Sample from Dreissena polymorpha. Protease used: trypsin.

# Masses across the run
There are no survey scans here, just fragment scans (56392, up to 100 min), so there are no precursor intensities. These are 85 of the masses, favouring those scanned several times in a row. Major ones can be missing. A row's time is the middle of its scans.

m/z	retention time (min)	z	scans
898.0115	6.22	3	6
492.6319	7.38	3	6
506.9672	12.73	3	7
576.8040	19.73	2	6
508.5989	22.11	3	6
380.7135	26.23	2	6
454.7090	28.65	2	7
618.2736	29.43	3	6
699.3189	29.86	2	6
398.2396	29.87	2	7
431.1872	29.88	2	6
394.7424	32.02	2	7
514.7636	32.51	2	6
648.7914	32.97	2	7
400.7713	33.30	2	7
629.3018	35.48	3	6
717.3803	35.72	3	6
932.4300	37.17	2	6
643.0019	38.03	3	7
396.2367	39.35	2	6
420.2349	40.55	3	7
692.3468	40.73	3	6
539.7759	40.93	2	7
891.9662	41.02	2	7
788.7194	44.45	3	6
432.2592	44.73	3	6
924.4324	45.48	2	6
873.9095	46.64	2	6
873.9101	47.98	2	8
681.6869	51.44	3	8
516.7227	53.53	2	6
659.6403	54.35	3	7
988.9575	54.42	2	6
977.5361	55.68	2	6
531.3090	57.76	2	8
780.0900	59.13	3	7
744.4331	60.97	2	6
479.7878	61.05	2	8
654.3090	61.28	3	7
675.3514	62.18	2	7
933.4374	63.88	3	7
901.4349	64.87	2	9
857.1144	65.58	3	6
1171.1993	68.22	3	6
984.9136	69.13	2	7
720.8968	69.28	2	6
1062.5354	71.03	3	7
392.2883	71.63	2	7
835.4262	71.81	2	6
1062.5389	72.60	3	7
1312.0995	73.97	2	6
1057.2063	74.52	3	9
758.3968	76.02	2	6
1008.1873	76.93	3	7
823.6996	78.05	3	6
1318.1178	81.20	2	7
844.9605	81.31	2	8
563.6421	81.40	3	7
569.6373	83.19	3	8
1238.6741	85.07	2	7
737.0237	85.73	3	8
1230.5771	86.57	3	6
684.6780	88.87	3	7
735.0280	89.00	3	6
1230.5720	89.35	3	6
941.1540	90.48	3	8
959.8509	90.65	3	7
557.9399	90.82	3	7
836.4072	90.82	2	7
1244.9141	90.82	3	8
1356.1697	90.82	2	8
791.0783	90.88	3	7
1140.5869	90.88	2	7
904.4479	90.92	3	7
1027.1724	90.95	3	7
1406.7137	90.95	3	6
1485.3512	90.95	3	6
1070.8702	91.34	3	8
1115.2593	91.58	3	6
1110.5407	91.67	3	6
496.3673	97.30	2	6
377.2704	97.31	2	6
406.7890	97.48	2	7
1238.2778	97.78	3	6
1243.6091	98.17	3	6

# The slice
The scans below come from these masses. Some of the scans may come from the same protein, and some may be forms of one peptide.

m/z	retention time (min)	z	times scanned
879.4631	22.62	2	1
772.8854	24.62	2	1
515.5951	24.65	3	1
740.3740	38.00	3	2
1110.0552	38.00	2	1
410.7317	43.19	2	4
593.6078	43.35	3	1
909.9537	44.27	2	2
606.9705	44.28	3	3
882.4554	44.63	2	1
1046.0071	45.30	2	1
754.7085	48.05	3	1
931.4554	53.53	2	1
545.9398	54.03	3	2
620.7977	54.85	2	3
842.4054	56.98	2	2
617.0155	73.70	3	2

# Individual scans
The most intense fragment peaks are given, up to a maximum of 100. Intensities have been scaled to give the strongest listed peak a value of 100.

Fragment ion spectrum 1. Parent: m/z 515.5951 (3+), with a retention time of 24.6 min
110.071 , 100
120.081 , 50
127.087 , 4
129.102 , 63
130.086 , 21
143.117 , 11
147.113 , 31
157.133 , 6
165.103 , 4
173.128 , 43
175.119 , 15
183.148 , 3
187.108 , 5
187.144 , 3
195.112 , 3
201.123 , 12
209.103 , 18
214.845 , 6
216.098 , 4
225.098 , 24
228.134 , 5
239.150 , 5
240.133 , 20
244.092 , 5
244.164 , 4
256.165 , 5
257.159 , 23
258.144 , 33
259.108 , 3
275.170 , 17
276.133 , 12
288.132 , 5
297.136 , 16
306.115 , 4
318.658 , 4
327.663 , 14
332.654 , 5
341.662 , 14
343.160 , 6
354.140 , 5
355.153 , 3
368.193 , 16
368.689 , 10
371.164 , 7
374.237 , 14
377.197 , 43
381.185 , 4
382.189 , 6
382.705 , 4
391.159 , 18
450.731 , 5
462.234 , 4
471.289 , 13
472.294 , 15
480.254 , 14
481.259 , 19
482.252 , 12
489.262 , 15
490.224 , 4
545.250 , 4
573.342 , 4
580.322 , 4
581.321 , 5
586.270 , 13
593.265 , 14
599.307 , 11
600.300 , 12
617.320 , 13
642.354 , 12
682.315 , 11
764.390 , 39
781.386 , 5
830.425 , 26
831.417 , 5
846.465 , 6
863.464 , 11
Sequence: HSEKEAVFQDVQK (confident, 99%)
Assignments: Imm-H = 110.071; y1-H2O = 129.102; Imm-F = 120.081; y6 = 764.390; y2-NH3 = 258.144; y1 = 147.113; b2 = 225.098; y2-H2O = 257.159; y1-NH3 = 130.086; internal FQD = 391.159; y2 = 275.170; b5-H2O++ = 297.136; y4 = 489.262; b5-H2O = 593.265; b6++ = 341.662; y3 = 374.237; b10++ = 586.270; y5 = 617.320; y5-NH3 = 600.300; internal FQ = 276.133; y7 = 863.464; b6 = 682.315; y5-H2O = 599.307; b7-H2O++ = 382.189; internal QDV = 343.160; b7 = 781.386; internal QD = 244.092; b6-H2O++ = 332.654; internal VQ = 228.134; b3 = 354.140; y6++ = 382.705; internal QD-CO = 216.098

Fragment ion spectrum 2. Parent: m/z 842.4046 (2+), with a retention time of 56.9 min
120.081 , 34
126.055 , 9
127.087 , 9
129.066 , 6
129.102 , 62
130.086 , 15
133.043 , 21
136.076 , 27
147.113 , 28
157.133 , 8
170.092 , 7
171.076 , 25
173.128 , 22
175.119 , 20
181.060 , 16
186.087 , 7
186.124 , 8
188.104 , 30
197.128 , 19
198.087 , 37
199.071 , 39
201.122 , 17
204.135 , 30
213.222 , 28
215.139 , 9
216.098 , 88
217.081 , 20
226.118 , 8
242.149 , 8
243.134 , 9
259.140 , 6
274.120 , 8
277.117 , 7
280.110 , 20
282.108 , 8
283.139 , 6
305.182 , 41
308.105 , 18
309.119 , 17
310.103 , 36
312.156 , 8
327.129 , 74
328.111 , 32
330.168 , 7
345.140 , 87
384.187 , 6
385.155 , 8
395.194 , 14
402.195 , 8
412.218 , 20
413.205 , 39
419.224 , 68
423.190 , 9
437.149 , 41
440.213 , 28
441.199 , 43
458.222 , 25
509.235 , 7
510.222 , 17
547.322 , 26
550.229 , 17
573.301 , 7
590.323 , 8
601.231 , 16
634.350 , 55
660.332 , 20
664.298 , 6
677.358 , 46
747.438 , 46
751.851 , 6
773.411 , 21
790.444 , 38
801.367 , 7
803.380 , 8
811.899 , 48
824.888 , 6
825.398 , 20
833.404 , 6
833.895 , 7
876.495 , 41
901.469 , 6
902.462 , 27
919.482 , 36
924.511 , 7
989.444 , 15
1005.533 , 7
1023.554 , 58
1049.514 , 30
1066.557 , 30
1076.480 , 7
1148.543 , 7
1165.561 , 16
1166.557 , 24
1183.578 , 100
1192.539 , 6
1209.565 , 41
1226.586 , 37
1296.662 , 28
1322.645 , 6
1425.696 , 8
Sequence: QSEIC[+57.0215]FELSK[+43.0058]NTGK (probable, 90%)
Assignments: b2 = 216.098; b3 = 345.140; b3-H2O = 327.129; y4 = 419.224; y1-H2O = 129.102; y6 = 677.358; b4-NH3 = 441.199; y10-NH3 = 1209.565; y3 = 305.182; internal C[+57.0215]FE = 437.149; b2-NH3 = 199.071; y7 = 790.444; y10 = 1226.586; b2-H2O = 198.087; y8 = 919.482; Imm-F = 120.081; b3-NH3 = 328.111; a2 = 188.104; y2 = 204.135; y9-NH3 = 1049.514; y9 = 1066.557; b4-H2O = 440.213; y1 = 147.113; y8-NH3 = 902.462; b4 = 458.222; internal LS-CO = 173.128; Imm-C(cam) = 133.043; y7-NH3 = 773.411; internal SE = 217.081; y6-NH3 = 660.332; internal C[+57.0215]F-CO = 280.110; internal C[+57.0215]F = 308.105; internal EIC[+57.0215]F = 550.229; internal LS = 201.122; b5-NH3 = 601.231; y1-NH3 = 130.086; b8-H2O = 989.444; internal EI = 243.134; internal EI-CO = 215.139; internal IC[+57.0215] = 274.120; y5 = 590.323; y2-H2O = 186.124; internal SEI-H2O = 312.156; y4-NH3 = 402.195; internal FE = 277.117; internal SEI = 330.168; b9-H2O = 1076.480; prec-NH3++ = 833.895; y5-NH3 = 573.301; internal SK[+43.0058] = 259.140; y8-H2O = 901.469; prec-H2O++ = 833.404; y11-NH3 = 1322.645

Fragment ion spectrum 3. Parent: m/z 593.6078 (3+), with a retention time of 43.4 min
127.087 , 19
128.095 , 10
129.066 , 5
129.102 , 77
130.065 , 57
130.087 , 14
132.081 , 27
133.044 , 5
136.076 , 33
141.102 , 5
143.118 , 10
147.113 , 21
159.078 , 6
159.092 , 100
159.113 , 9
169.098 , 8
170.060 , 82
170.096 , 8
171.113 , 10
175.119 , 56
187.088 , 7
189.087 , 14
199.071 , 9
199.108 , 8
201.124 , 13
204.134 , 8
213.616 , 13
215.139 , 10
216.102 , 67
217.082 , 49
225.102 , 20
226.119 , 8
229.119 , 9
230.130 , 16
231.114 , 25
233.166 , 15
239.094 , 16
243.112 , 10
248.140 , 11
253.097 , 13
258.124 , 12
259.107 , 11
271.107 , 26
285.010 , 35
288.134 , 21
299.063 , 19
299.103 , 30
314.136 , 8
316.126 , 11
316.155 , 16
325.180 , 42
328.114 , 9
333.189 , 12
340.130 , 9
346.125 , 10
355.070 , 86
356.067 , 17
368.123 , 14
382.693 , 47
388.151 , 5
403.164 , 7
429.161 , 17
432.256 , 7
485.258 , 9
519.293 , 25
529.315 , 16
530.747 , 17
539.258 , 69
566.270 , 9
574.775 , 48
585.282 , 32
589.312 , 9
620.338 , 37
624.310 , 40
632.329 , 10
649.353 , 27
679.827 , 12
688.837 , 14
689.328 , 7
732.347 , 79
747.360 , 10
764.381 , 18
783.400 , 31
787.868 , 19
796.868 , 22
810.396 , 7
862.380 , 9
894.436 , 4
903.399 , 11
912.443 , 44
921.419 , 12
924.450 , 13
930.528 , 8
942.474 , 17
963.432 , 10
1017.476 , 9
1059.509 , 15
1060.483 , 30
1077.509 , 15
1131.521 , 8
Sequence: WESEVAPTDDFNGRR (confident, 99%)
Assignments: Imm-W = 159.092; y13++ = 732.347; y9++ = 539.258; y1 = 175.119; y10++ = 574.775; y6++ = 382.693; y5++ = 325.180; y11++ = 624.310; y9-NH3 = 1060.483; y5 = 649.353; y14++ = 796.868; a2 = 288.134; y14-H2O++ = 787.868; y6 = 764.381; y9-NH3++ = 530.747; internal PTDD = 429.161; y9 = 1077.509; y12++ = 688.837; y12-H2O++ = 679.827; b2 = 316.126; y8-NH3 = 963.432; y5-NH3 = 632.329; y6-NH3 = 747.360; internal ESE = 346.125; internal ESE-H2O = 328.114; y4-NH3 = 485.258; y7-NH3 = 862.380; internal PTD = 314.136; y10-NH3 = 1131.521; b3 = 403.164

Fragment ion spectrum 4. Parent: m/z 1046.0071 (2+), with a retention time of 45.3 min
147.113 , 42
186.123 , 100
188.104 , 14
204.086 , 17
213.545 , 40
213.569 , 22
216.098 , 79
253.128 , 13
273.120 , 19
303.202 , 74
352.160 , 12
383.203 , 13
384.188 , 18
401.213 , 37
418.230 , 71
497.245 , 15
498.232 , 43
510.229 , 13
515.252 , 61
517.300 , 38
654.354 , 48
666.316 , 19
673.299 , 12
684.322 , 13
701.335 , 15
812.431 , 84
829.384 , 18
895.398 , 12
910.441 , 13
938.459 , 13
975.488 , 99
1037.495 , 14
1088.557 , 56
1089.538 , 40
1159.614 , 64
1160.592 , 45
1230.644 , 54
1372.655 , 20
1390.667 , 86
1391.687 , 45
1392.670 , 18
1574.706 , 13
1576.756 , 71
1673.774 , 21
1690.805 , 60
Sequence: NTGKNWC[+57.0215]AALYGTHVDGVK (confident, 99%)
Assignments: internal GK = 186.123; y9 = 975.488; y13 = 1390.667; y8 = 812.431; b2 = 216.098; y3 = 303.202; y4 = 418.230; y14 = 1576.756; y11 = 1159.614; b5 = 515.252; y15 = 1690.805; y10 = 1088.557; y12 = 1230.644; y6 = 654.354; b5-NH3 = 498.232; y1 = 147.113; y5 = 517.300; b4 = 401.213; b15 = 1673.774; y13-H2O = 1372.655; b3 = 273.120; b4-NH3 = 384.188; b6 = 701.335; b5-H2O = 497.245; prec-NH3++ = 1037.495; a2 = 188.104; b14 = 1574.706; b4-H2O = 383.203; y17++ = 938.459; internal HVD = 352.160

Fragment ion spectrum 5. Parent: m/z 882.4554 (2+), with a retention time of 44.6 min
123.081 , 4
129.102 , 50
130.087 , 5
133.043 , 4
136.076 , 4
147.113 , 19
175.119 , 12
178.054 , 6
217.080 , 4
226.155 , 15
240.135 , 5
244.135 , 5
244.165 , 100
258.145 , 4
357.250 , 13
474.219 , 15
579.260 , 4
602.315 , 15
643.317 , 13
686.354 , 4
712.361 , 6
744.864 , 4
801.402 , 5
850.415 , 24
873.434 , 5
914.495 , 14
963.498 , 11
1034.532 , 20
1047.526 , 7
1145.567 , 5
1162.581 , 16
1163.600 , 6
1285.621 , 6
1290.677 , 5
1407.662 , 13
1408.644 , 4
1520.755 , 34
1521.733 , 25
Sequence: KETDKQALGC[+57.0215]FELPK (confident, 99%)
Assignments: y2 = 244.165; y1-H2O = 129.102; y7 = 850.415; y9 = 1034.532; y1 = 147.113; b5 = 602.315; b4 = 474.219; y2-H2O = 226.155; b8 = 914.495; b12 = 1407.662; y3 = 357.250; y8 = 963.498; b6-H2O = 712.361; b2-H2O = 240.135; y10-NH3 = 1145.567; y11 = 1290.677; y1-NH3 = 130.087; b2 = 258.145; internal TD = 217.080; Imm-C(cam) = 133.043

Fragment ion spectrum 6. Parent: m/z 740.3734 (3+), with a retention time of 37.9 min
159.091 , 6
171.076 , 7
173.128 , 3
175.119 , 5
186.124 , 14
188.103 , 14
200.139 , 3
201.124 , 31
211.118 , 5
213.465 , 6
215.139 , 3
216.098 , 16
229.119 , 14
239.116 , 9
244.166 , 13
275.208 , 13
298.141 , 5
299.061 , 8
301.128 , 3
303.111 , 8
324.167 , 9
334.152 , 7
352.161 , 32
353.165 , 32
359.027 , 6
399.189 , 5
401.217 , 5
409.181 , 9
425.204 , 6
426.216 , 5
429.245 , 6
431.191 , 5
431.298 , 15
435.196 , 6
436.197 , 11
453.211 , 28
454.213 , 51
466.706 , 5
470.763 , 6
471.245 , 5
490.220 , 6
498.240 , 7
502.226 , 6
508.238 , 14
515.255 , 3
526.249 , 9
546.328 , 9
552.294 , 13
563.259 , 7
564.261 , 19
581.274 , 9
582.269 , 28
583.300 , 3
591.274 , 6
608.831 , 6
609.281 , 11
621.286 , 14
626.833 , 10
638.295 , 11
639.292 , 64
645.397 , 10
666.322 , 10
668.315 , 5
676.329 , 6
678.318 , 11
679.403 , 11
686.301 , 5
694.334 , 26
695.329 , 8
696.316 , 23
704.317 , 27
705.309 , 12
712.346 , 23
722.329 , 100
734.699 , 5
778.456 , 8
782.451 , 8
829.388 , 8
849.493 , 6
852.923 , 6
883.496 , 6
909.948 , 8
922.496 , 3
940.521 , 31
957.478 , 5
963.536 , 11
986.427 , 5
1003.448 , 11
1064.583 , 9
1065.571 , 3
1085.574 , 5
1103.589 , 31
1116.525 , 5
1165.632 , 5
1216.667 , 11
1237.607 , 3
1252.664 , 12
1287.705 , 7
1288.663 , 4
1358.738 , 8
Compared with scan 4, this peptide measures about 128.10 Da heavier. Shared peaks include that scan's b2, b4 and b5. Shifted by that mass: scan 4's y1 to 275.208 (y2 here), y3 to 431.298 (y4 here), y4 to 546.328 (y5 here), y5 to 645.397 (y6 here), y6 to 782.451 (y7 here).
Sequence: NTGKNWC[+57.0215]AALYGTHVDGVKK (confident, 99%)
Assignments: internal HVD = 352.161; y10 = 1103.589; y9 = 940.521; internal THVD = 453.211; b2 = 216.098; y4 = 431.298; a2 = 188.103; y2 = 275.208; y10++ = 552.294; y11 = 1216.667; b9 = 1003.448; y6 = 645.397; y5 = 546.328; internal HVDG = 409.181; y7 = 782.451; y13 = 1358.738; internal C[+57.0215]AA = 303.111; y16++ = 909.948; y12 = 1287.705; b5-NH3 = 498.240; Imm-W = 159.091; y8 = 883.496; y15++ = 852.923; y9++ = 470.763; y11++ = 608.831; b9++ = 502.226; y10-H2O = 1085.574; b8++ = 466.706; b9-NH3 = 986.427; b7++ = 431.191; prec-NH3+++ = 734.699; b10 = 1116.525; b4 = 401.217; y9-H2O = 922.496; b5 = 515.255

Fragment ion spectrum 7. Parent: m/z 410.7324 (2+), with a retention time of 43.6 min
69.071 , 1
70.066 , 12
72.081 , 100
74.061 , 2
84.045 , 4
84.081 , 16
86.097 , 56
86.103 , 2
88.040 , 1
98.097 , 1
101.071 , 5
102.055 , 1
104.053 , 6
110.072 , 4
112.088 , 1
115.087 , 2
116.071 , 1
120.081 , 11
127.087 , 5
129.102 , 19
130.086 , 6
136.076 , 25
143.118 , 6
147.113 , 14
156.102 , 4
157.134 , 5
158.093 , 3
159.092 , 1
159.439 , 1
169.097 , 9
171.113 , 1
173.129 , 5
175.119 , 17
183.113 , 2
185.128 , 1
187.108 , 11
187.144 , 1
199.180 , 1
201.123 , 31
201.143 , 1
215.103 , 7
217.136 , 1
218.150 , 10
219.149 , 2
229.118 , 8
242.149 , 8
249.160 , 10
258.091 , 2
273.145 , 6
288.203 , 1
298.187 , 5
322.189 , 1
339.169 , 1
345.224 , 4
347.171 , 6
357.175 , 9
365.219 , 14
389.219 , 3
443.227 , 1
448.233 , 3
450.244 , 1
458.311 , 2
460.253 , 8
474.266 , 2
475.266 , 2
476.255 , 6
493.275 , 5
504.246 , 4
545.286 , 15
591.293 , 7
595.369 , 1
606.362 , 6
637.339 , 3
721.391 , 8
Sequence: VDIQFAK (confident, 99%)
Assignments: Imm-V = 72.081; Imm-L/I = 86.097; y2-NH3 = 201.123; y1-H2O = 129.102; Imm-K-NH3 = 84.081; y3 = 365.219; y1 = 147.113; a2 = 187.108; Imm-F = 120.081; y2 = 218.150; internal DIQ = 357.175; y6 = 721.391; internal IQFA = 460.253; internal IQ = 242.149; internal DI = 229.118; b2 = 215.103; internal QFA = 347.171; y5 = 606.362; y4-NH3 = 476.255; y1-NH3 = 130.086; y4 = 493.275; Imm-Q = 101.071; Imm-Q-NH3 = 84.045; internal DIQF = 504.246; internal IQF = 389.219; y4-H2O = 475.266; Imm-D = 88.040

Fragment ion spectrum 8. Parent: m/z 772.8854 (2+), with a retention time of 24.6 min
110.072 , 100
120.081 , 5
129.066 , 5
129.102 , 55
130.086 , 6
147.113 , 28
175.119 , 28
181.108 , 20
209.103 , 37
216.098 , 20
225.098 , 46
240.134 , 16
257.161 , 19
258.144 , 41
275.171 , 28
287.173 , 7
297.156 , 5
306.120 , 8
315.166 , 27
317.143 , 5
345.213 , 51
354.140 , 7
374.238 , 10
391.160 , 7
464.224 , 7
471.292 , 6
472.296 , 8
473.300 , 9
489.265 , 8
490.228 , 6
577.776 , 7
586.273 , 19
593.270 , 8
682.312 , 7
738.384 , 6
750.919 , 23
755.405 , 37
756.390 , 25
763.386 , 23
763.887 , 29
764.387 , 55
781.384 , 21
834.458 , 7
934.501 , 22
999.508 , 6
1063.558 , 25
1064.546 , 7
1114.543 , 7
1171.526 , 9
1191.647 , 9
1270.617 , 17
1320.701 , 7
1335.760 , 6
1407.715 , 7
Same neutral mass as scan 1, at another charge and at about the same time. Shared peaks include scan 1's b6, b7, b10++, y1, y2, y3, y4 and y6.
Sequence: HSEKEAVFQDVQK (confident, 99%)
Assignments: Imm-H = 110.072; y6 = 764.387; y1-H2O = 129.102; b2 = 225.098; y2-NH3 = 258.144; prec-H2O++ = 763.887; y1 = 147.113; y2 = 275.171; y9 = 1063.558; b7-H2O = 763.386; y8 = 934.501; b7 = 781.384; y2-H2O = 257.161; b10++ = 586.273; b11 = 1270.617; y3 = 374.238; b10 = 1171.526; y10 = 1191.647; b5-H2O = 593.270; y4 = 489.265; b6 = 682.312; y12 = 1407.715; y11 = 1320.701; b3 = 354.140; b4-H2O = 464.224; internal FQD = 391.160; y1-NH3 = 130.086; internal VFQD = 490.228; Imm-F = 120.081

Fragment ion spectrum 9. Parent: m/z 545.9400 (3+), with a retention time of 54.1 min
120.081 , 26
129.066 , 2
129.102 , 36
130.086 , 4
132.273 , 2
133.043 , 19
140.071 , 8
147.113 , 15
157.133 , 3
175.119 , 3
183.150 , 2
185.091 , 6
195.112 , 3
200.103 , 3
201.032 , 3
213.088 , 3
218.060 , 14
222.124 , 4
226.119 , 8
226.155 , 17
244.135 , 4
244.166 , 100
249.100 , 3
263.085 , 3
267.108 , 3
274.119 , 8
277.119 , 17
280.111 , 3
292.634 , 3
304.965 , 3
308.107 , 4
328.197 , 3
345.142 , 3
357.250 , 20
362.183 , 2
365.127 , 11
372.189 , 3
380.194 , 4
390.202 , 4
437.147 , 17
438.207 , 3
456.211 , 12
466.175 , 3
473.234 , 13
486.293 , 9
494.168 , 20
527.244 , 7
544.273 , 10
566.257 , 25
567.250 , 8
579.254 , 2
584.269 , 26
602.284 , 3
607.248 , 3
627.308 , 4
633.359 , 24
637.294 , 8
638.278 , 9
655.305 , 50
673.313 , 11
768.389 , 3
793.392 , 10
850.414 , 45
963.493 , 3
Against scan 5, this peptide measures about 128.10 Da lighter. Recurring here: that scan's y1, y2, y3, y7 and y8.
Sequence: ETDKQALGC[+57.0215]FELPK (confident, 99%)
Assignments: y2 = 244.166; b6-H2O = 655.305; y7 = 850.414; y1-H2O = 129.102; b5-H2O = 584.269; Imm-F = 120.081; y5 = 633.359; internal GC[+57.0215]FE = 494.168; y3 = 357.250; Imm-C(cam) = 133.043; internal C[+57.0215]FE = 437.147; internal FE = 277.119; y2-H2O = 226.155; y1 = 147.113; internal GC[+57.0215] = 218.060; internal TDKQ = 473.234; b4-H2O = 456.211; internal GC[+57.0215]F = 365.127; b6 = 673.313; y6 = 793.392; y4 = 486.293; b10-NH3++ = 567.250; internal C[+57.0215]F = 308.107; y1-NH3 = 130.086; internal FEL = 390.202; internal C[+57.0215]F-CO = 280.111; internal DKQ = 372.189; y8 = 963.493; b7-H2O = 768.389; internal QA = 200.103; internal KQA = 328.197; b2-H2O = 213.088; b5 = 602.284; b5-H2O++ = 292.634

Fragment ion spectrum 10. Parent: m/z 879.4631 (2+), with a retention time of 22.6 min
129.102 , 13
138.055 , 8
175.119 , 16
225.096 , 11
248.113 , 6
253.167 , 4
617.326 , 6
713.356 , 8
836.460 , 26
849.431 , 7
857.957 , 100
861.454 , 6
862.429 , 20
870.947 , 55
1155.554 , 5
Sequence: no peptide assigned

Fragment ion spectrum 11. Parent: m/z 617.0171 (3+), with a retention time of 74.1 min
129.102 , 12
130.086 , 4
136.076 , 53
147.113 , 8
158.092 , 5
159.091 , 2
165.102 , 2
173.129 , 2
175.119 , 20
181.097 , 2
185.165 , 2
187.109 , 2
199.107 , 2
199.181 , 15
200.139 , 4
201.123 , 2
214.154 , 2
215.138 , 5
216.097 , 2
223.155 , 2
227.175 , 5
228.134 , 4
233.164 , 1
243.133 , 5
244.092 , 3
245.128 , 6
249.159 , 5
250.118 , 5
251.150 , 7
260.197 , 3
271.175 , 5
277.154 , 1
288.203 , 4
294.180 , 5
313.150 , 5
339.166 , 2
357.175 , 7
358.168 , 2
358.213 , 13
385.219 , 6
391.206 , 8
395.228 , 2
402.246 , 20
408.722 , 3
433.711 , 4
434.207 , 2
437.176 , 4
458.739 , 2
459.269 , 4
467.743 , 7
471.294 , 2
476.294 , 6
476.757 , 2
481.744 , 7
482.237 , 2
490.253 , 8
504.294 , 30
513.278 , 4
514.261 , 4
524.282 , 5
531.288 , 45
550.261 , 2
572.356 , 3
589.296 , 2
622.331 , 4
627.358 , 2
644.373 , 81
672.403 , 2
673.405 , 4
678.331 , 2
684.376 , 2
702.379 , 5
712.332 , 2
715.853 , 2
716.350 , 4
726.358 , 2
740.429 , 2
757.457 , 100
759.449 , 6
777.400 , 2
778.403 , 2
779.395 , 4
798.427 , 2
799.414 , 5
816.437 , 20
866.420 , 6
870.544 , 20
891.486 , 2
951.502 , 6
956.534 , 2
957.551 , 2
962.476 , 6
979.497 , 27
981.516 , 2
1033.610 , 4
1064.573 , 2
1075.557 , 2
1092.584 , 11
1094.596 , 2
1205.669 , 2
Sequence: GPVHLPTNYLLIENLR (confident, 99%)
Assignments: y6 = 757.457; y5 = 644.373; Imm-Y = 136.076; y4 = 531.288; b5 = 504.294; b9 = 979.497; y3 = 402.246; y1 = 175.119; y7 = 870.544; b8 = 816.437; internal LL-CO = 199.181; b10 = 1092.584; b4 = 391.206; b9++ = 490.253; internal HL = 251.150; internal IEN = 357.175; b9-NH3++ = 481.744; a5 = 476.294; b9-NH3 = 962.476; a9 = 951.502; y3-NH3 = 385.219; internal LL = 227.175; internal YL-CO = 249.159; internal PTN = 313.150; b8-NH3 = 799.414; y1-NH3 = 158.092; internal PTNYLL = 702.379; y2-NH3 = 271.175; internal IE = 243.133; internal IE-CO = 215.138; y4-NH3 = 514.261; y8 = 1033.610; y2 = 288.203; internal NL-CO = 200.139; internal NL = 228.134; y4-H2O = 513.278; internal EN = 244.092; b8++ = 408.722; internal PT = 199.107; internal IEN-H2O = 339.166; internal PTNYL = 589.296; y6-NH3 = 740.429; b11 = 1205.669; b8-H2O = 798.427; internal PT-H2O = 181.097; internal TN = 216.097; b10-NH3 = 1075.557; internal HL-CO = 223.155; internal YL = 277.154

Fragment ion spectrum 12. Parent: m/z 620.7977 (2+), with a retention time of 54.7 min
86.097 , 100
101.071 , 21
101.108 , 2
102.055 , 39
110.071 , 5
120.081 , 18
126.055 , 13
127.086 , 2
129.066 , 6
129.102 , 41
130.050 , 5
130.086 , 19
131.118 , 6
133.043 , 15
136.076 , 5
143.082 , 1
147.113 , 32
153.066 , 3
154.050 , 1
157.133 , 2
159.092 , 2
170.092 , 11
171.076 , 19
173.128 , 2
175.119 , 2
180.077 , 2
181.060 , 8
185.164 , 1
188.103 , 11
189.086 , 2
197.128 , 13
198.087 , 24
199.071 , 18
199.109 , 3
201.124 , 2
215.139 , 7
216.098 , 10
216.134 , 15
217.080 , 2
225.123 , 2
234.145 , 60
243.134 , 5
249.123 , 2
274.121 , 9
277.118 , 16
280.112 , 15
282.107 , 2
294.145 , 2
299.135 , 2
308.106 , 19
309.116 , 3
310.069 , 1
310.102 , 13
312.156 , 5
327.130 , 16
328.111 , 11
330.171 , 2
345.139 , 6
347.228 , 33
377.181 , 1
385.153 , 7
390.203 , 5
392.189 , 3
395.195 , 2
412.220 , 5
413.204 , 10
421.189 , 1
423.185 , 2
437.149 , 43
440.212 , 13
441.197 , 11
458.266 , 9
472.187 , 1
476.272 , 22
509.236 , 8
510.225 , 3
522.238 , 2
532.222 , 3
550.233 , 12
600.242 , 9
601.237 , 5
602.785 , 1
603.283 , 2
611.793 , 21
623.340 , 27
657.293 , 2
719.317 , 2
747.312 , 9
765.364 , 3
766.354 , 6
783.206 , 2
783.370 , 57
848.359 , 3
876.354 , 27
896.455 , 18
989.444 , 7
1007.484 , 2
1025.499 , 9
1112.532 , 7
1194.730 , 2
Compared with scan 2, the neutral mass is about 443.21 Da lighter. Recurring here: scan 2's b2, b3 and y1. Shifted by that mass: that scan's y6 to 234.145 (y2 here), y7 to 347.228 (y3 here), y8 to 476.272 (y4 here), y9 to 623.340 (y5 here), y10 to 783.370 (y6 here).
Sequence: QSEIC[+57.0215]FELSK (confident, 99%)
Assignments: Imm-L/I = 86.097; y2 = 234.145; y6 = 783.370; internal C[+57.0215]FE = 437.149; y1-H2O = 129.102; Imm-E = 102.055; y3 = 347.228; y1 = 147.113; y5 = 623.340; b7-H2O = 876.354; b2-H2O = 198.087; y4 = 476.272; prec-H2O++ = 611.793; a1 = 101.071; y1-NH3 = 130.086; internal C[+57.0215]F = 308.106; Imm-F = 120.081; y7 = 896.455; b2-NH3 = 199.071; b3-H2O = 327.130; internal FE = 277.118; y2-H2O = 216.134; Imm-C(cam) = 133.043; internal C[+57.0215]F-CO = 280.112; b4-H2O = 440.212; internal EIC[+57.0215]F = 550.233; b3-NH3 = 328.111; a2 = 188.103; b4-NH3 = 441.197; b2 = 216.098; b6-H2O = 747.312; y4-H2O = 458.266; internal IC[+57.0215] = 274.121; y8 = 1025.499; b5-H2O = 600.242; b8-H2O = 989.444; internal EI-CO = 215.139; y9 = 1112.532; b3 = 345.139; internal EI = 243.134; internal FEL = 390.203; y6++ = 392.189; y6-H2O = 765.364; Imm-K = 101.108; internal LS = 201.124; internal SE = 217.080; internal LS-CO = 173.128; y8-H2O = 1007.484; internal SE-CO = 189.086; internal EI-H2O = 225.123; internal FE-CO = 249.123; internal IC[+57.0215]F = 421.189

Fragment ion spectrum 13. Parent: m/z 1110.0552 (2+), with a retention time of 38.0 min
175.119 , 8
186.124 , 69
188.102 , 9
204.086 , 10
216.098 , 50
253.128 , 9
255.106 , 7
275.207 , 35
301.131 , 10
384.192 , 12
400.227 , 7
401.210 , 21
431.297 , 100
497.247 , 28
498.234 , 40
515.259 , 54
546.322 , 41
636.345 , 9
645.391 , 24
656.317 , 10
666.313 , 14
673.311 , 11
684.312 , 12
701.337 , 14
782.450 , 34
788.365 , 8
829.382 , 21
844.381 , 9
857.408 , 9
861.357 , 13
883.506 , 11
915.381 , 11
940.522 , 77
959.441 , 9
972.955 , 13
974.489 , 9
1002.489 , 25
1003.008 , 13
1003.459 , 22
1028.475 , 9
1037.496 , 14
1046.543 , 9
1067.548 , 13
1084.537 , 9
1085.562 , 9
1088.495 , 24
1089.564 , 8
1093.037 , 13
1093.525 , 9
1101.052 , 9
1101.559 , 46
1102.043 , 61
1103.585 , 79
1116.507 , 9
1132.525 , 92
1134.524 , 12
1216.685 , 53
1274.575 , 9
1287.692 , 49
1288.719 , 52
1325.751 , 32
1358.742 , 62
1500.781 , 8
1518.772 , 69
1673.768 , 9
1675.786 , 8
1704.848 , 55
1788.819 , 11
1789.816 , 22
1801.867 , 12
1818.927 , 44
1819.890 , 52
Same neutral mass as scan 6, in a different charge state and at about the same time. Shared peaks include that scan's y6, y7, y8, y9, y10, y11, y12 and y13.
Sequence: NTGKNWC[+57.0215]AALYGTHVDGVKK (confident, 99%)
Assignments: y4 = 431.297; y10 = 1103.585; y9 = 940.522; internal GK = 186.124; y14 = 1518.772; y13 = 1358.742; y15 = 1704.848; b5 = 515.259; y11 = 1216.685; b2 = 216.098; y12 = 1287.692; prec-NH3++ = 1101.559; y16 = 1818.927; y5 = 546.322; b5-NH3 = 498.234; y2 = 275.207; y7 = 782.450; b5-H2O = 497.247; y6 = 645.391; b9 = 1003.459; b16 iso1 = 1789.816; b4 = 401.210; b6 = 701.337; b18++ = 972.955; b7 = 861.357; b6-NH3 = 684.312; b4-NH3 = 384.192; y16-NH3 = 1801.867; b16 = 1788.819; b8-NH3 = 915.381; y8 = 883.506; internal NW = 301.131; prec-H2O++ = 1101.052; b10 = 1116.507; b19-NH3++ = 1028.475; y10-H2O = 1085.562; a2 = 188.102; b15 = 1673.768; y14-H2O = 1500.781; b3-H2O = 255.106

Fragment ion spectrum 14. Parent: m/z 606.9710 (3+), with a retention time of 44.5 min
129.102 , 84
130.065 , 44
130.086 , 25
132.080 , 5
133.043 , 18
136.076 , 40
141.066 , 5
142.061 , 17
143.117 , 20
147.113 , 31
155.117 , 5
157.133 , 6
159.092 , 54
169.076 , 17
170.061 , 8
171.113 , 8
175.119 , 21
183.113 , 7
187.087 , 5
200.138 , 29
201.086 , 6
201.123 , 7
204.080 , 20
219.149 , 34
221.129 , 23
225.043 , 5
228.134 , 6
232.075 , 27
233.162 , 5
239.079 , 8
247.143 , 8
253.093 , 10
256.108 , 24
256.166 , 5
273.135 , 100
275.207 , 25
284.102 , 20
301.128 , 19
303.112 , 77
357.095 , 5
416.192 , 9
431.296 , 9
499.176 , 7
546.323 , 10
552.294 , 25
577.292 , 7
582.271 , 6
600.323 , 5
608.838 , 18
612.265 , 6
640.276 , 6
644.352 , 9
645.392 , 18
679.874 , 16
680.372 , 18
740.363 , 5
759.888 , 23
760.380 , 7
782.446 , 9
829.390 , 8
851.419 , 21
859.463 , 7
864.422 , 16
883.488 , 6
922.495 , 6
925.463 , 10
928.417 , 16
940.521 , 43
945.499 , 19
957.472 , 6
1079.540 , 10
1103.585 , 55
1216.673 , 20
Compared with scan 13, the neutral mass is about 400.20 Da lighter. The peaks in common include scan 13's y4, y5, y6, y7, y8, y9, y10 and y11. Shifted by that mass: that scan's b6 to 301.128 (b2 here).
Sequence: NWC[+57.0215]AALYGTHVDGVKK (confident, 99%)
Assignments: a2 = 273.135; y1-H2O = 129.102; internal C[+57.0215]AA = 303.112; y10 = 1103.585; Imm-W = 159.092; y9 = 940.521; Imm-Y = 136.076; y1 = 147.113; internal C[+57.0215]A = 232.075; y10++ = 552.294; y1-NH3 = 130.086; y2 = 275.207; y14++ = 759.888; b2-NH3 = 284.102; internal C[+57.0215]A-CO = 204.080; y11 = 1216.673; b2 = 301.128; y11++ = 608.838; y13++ iso1 = 680.372; Imm-C(cam) = 133.043; y6 = 645.392; y13++ = 679.874; y5 = 546.323; y4 = 431.296; internal C[+57.0215]AAL = 416.192; y12++ = 644.352; y7 = 782.446; y8 = 883.488; y11-NH3++ = 600.323; internal AAL = 256.166

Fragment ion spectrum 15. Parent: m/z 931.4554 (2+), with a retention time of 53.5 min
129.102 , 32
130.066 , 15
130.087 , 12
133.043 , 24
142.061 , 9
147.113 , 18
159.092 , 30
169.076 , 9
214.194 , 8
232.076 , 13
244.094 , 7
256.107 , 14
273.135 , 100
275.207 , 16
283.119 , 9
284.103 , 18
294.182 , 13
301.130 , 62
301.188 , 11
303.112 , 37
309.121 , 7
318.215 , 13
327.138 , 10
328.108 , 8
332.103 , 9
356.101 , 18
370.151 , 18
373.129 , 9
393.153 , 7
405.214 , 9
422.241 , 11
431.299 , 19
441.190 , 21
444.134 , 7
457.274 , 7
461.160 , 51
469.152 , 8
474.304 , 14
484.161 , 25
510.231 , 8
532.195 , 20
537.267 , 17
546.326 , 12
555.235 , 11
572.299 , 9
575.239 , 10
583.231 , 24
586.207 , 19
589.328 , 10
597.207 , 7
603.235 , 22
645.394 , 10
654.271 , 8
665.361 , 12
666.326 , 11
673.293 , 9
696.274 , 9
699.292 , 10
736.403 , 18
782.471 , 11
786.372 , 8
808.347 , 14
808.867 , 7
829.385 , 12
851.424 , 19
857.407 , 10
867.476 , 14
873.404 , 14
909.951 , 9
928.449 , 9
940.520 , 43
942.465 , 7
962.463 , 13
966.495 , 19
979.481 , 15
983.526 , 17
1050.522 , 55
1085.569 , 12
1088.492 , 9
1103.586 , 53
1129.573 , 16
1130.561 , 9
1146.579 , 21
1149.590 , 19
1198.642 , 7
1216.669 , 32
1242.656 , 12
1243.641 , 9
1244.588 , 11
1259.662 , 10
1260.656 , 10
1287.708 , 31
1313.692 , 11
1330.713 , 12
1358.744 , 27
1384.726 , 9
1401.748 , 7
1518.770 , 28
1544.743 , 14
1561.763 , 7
Sequence: NWC[+57.0215]AALYGTHVDGVK[+43.0058]K (unlikely, 30%); alternatively something else (likely, 70%)
Assignments: a2 = 273.135; b2 = 301.130; b3 = 461.160; internal C[+57.0215]AA = 303.112; y1-H2O = 129.102; Imm-W = 159.092; Imm-C(cam) = 133.043; b5 = 603.235; y10 = 1146.579; b4 = 532.195; b5-NH3 = 586.207; y9-NH3 = 966.495; y1 = 147.113; b2-NH3 = 284.103; y9 = 983.526; y10-NH3 = 1129.573; y14-NH3 = 1544.743; y4 = 474.304; y2 = 318.215; y11-NH3 = 1242.656; y1-NH3 = 130.087; y12 = 1330.713; y2-NH3 = 301.188; y12-NH3 = 1313.692; y5 = 589.328; y11 iso1 = 1260.656; a5 = 575.239; y11 = 1259.662; b6-NH3 = 699.292; y13-NH3 = 1384.726; b2-H2O = 283.119; y5-NH3 = 572.299; internal ALYG = 405.214; b3-NH3 = 444.134; y4-NH3 = 457.274; y13 = 1401.748; y14 = 1561.763

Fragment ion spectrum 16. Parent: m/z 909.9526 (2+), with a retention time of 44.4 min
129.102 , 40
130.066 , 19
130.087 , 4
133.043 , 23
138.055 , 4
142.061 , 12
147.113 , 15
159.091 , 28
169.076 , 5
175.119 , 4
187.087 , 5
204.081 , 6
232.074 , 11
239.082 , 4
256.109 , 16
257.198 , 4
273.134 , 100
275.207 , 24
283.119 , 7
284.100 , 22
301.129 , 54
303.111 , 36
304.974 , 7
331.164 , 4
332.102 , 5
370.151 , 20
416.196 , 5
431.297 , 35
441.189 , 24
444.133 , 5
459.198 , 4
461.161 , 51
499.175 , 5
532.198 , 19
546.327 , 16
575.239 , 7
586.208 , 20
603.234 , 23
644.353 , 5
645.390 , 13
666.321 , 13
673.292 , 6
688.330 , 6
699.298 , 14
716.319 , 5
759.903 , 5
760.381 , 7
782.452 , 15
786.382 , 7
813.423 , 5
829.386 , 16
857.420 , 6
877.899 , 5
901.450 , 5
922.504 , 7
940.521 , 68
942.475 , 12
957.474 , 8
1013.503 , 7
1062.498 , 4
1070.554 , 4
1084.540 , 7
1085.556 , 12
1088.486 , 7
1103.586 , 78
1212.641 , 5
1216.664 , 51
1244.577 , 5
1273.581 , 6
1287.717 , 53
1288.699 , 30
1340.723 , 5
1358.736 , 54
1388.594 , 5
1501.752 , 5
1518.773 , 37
The same neutral mass as scan 14, in a different charge state and at about the same time. Recurring here: that scan's y4, y5, y6, y7, y9, y10, y11 and y12++.
Sequence: NWC[+57.0215]AALYGTHVDGVKK (confident, 99%)
Assignments: a2 = 273.134; y10 = 1103.586; y9 = 940.521; y13 = 1358.736; b2 = 301.129; y12 = 1287.717; y11 = 1216.664; b3 = 461.161; y1-H2O = 129.102; y14 = 1518.773; internal C[+57.0215]AA = 303.111; y4 = 431.297; Imm-W = 159.091; y2 = 275.207; b5 = 603.234; Imm-C(cam) = 133.043; b2-NH3 = 284.100; b5-NH3 = 586.208; b4 = 532.198; y5 = 546.327; y7 = 782.452; y1 = 147.113; b6-NH3 = 699.298; y6 = 645.390; internal C[+57.0215]A = 232.074; y9-H2O = 922.504; a5 = 575.239; b2-H2O = 283.119; b11 = 1273.581; internal C[+57.0215]A-CO = 204.081; y12++ = 644.353; b12 = 1388.594; internal C[+57.0215]AAL = 416.196; y14-NH3 = 1501.752; b6 = 716.319; b3-NH3 = 444.133; y13-H2O = 1340.723; y2-H2O = 257.198; internal YGTH = 459.198; y1-NH3 = 130.087

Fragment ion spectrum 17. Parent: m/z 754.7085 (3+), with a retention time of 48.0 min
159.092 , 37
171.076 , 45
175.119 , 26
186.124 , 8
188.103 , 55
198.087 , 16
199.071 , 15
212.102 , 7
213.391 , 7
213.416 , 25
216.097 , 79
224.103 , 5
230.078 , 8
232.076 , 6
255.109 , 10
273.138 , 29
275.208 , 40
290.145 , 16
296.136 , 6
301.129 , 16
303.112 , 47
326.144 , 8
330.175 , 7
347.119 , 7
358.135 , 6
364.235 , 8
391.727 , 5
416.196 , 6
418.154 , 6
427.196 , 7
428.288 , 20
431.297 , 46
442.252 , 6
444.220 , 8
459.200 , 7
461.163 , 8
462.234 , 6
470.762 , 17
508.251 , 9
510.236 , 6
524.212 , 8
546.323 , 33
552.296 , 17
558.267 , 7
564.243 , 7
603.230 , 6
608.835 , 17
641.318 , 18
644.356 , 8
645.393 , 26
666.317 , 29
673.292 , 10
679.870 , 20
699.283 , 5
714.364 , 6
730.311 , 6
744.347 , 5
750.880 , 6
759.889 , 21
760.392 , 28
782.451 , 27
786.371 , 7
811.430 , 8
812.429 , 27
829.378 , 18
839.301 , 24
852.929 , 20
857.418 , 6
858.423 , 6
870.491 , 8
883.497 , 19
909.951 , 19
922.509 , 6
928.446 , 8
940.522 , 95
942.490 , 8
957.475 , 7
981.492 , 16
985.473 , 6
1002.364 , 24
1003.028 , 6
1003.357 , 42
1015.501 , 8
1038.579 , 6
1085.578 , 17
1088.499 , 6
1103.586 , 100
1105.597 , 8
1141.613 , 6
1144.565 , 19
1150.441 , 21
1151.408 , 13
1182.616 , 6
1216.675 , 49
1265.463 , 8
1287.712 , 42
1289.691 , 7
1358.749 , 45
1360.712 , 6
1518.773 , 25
Relative to scan 6, the neutral mass is about 43.01 Da heavier. Recurring here: scan 6's y10, y10++, y11, y11++, y12, y13, y15++ and y16++. Shifted by that mass: that scan's b4 to 444.220, b5 to 558.267.
Sequence: NTGK[+43.0058]NWC[+57.0215]AALYGTHVDGVKK (probable, 90%)
Assignments: y10 = 1103.586; y9 = 940.522; b2 = 216.097; a2 = 188.103; y11 = 1216.675; internal C[+57.0215]AA = 303.112; y4 = 431.297; y13 = 1358.749; y12 = 1287.712; y2 = 275.208; Imm-W = 159.092; y5 = 546.323; y14++ iso1 = 760.392; y7 = 782.451; y6 = 645.393; y14 = 1518.773; y14++ = 759.889; y13++ = 679.870; y15++ = 852.929; y16++ = 909.951; y8 = 883.497; y11++ = 608.835; y10-H2O = 1085.578; y9++ = 470.762; y10++ = 552.296; internal NW = 301.129; b2-H2O = 198.087; b2-NH3 = 199.071; b3-H2O = 255.109; internal NWC[+57.0215] = 461.163; b4 = 444.220; y18-NH3++ = 1015.501; y12++ = 644.356; b4-NH3 = 427.196; b5 = 558.267; internal WC[+57.0215] = 347.119; internal YGTH = 459.200; internal TGK[+43.0058] = 330.175; internal C[+57.0215]AAL = 416.196; internal C[+57.0215]A = 232.076; y14-H2O++ = 750.880; y9-H2O = 922.509; internal WC[+57.0215]A = 418.154; y8++ = 442.252; internal GTH = 296.136; y7++ = 391.727; b6 = 744.347

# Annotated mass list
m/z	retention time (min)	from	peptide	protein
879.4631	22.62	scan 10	unlabelled	-
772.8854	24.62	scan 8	HSEKEAVFQDVQK	Uncharacterized protein (A0A9D4R964)
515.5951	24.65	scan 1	HSEKEAVFQDVQK	Uncharacterized protein (A0A9D4R964)
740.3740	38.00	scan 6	NTGKNWC[+57.0215]AALYGTHVDGVKK	Uncharacterized protein (A0A9D4R964)
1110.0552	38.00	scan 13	NTGKNWC[+57.0215]AALYGTHVDGVKK	Uncharacterized protein (A0A9D4R964)
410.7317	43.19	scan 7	VDIQFAK	Mannosylglycerate hydrolase MGH1-like glycoside hydrolase domain-containing protein (A0A9D4MVV2)
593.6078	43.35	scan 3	WESEVAPTDDFNGRR	Uncharacterized protein (A0A9D4R964)
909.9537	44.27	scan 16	NWC[+57.0215]AALYGTHVDGVKK	Uncharacterized protein (A0A9D4R964)
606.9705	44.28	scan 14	NWC[+57.0215]AALYGTHVDGVKK	Uncharacterized protein (A0A9D4R964)
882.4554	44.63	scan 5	KETDKQALGC[+57.0215]FELPK	Uncharacterized protein (A0A9D4R964)
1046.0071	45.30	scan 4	NTGKNWC[+57.0215]AALYGTHVDGVK	Uncharacterized protein (A0A9D4R964)
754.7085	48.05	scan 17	NTGK[+43.0058]NWC[+57.0215]AALYGTHVDGVKK	Uncharacterized protein (A0A9D4R964)
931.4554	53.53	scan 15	NWC[+57.0215]AALYGTHVDGVK[+43.0058]K (only a guess)	Uncharacterized protein (A0A9D4R964), if the peptide is right
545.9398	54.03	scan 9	ETDKQALGC[+57.0215]FELPK	Uncharacterized protein (A0A9D4R964)
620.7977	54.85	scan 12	QSEIC[+57.0215]FELSK	Uncharacterized protein (A0A9D4R964)
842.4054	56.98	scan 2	QSEIC[+57.0215]FELSK[+43.0058]NTGK	Uncharacterized protein (A0A9D4R964)
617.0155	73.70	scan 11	GPVHLPTNYLLIENLR	Mannosylglycerate hydrolase MGH1-like glycoside hydrolase domain-containing protein (A0A9D4MVV2)

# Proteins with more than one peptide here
- Scans 1, 2, 3, 4, 5, 6, 8, 9, 12, 13, 14, 16 and 17: 9 peptides of Uncharacterized protein (DPMN_101509, A0A9D4R964). These scans cover residues 25-52 and 101-144 of its 144 residues. Scan 15 may belong here too.
- Scans 7 and 11: 2 peptides of Mannosylglycerate hydrolase MGH1-like glycoside hydrolase domain-containing protein (DPMN_008827, A0A9D4MVV2). These scans cover residues 493-499 and 810-825 of its 929 residues.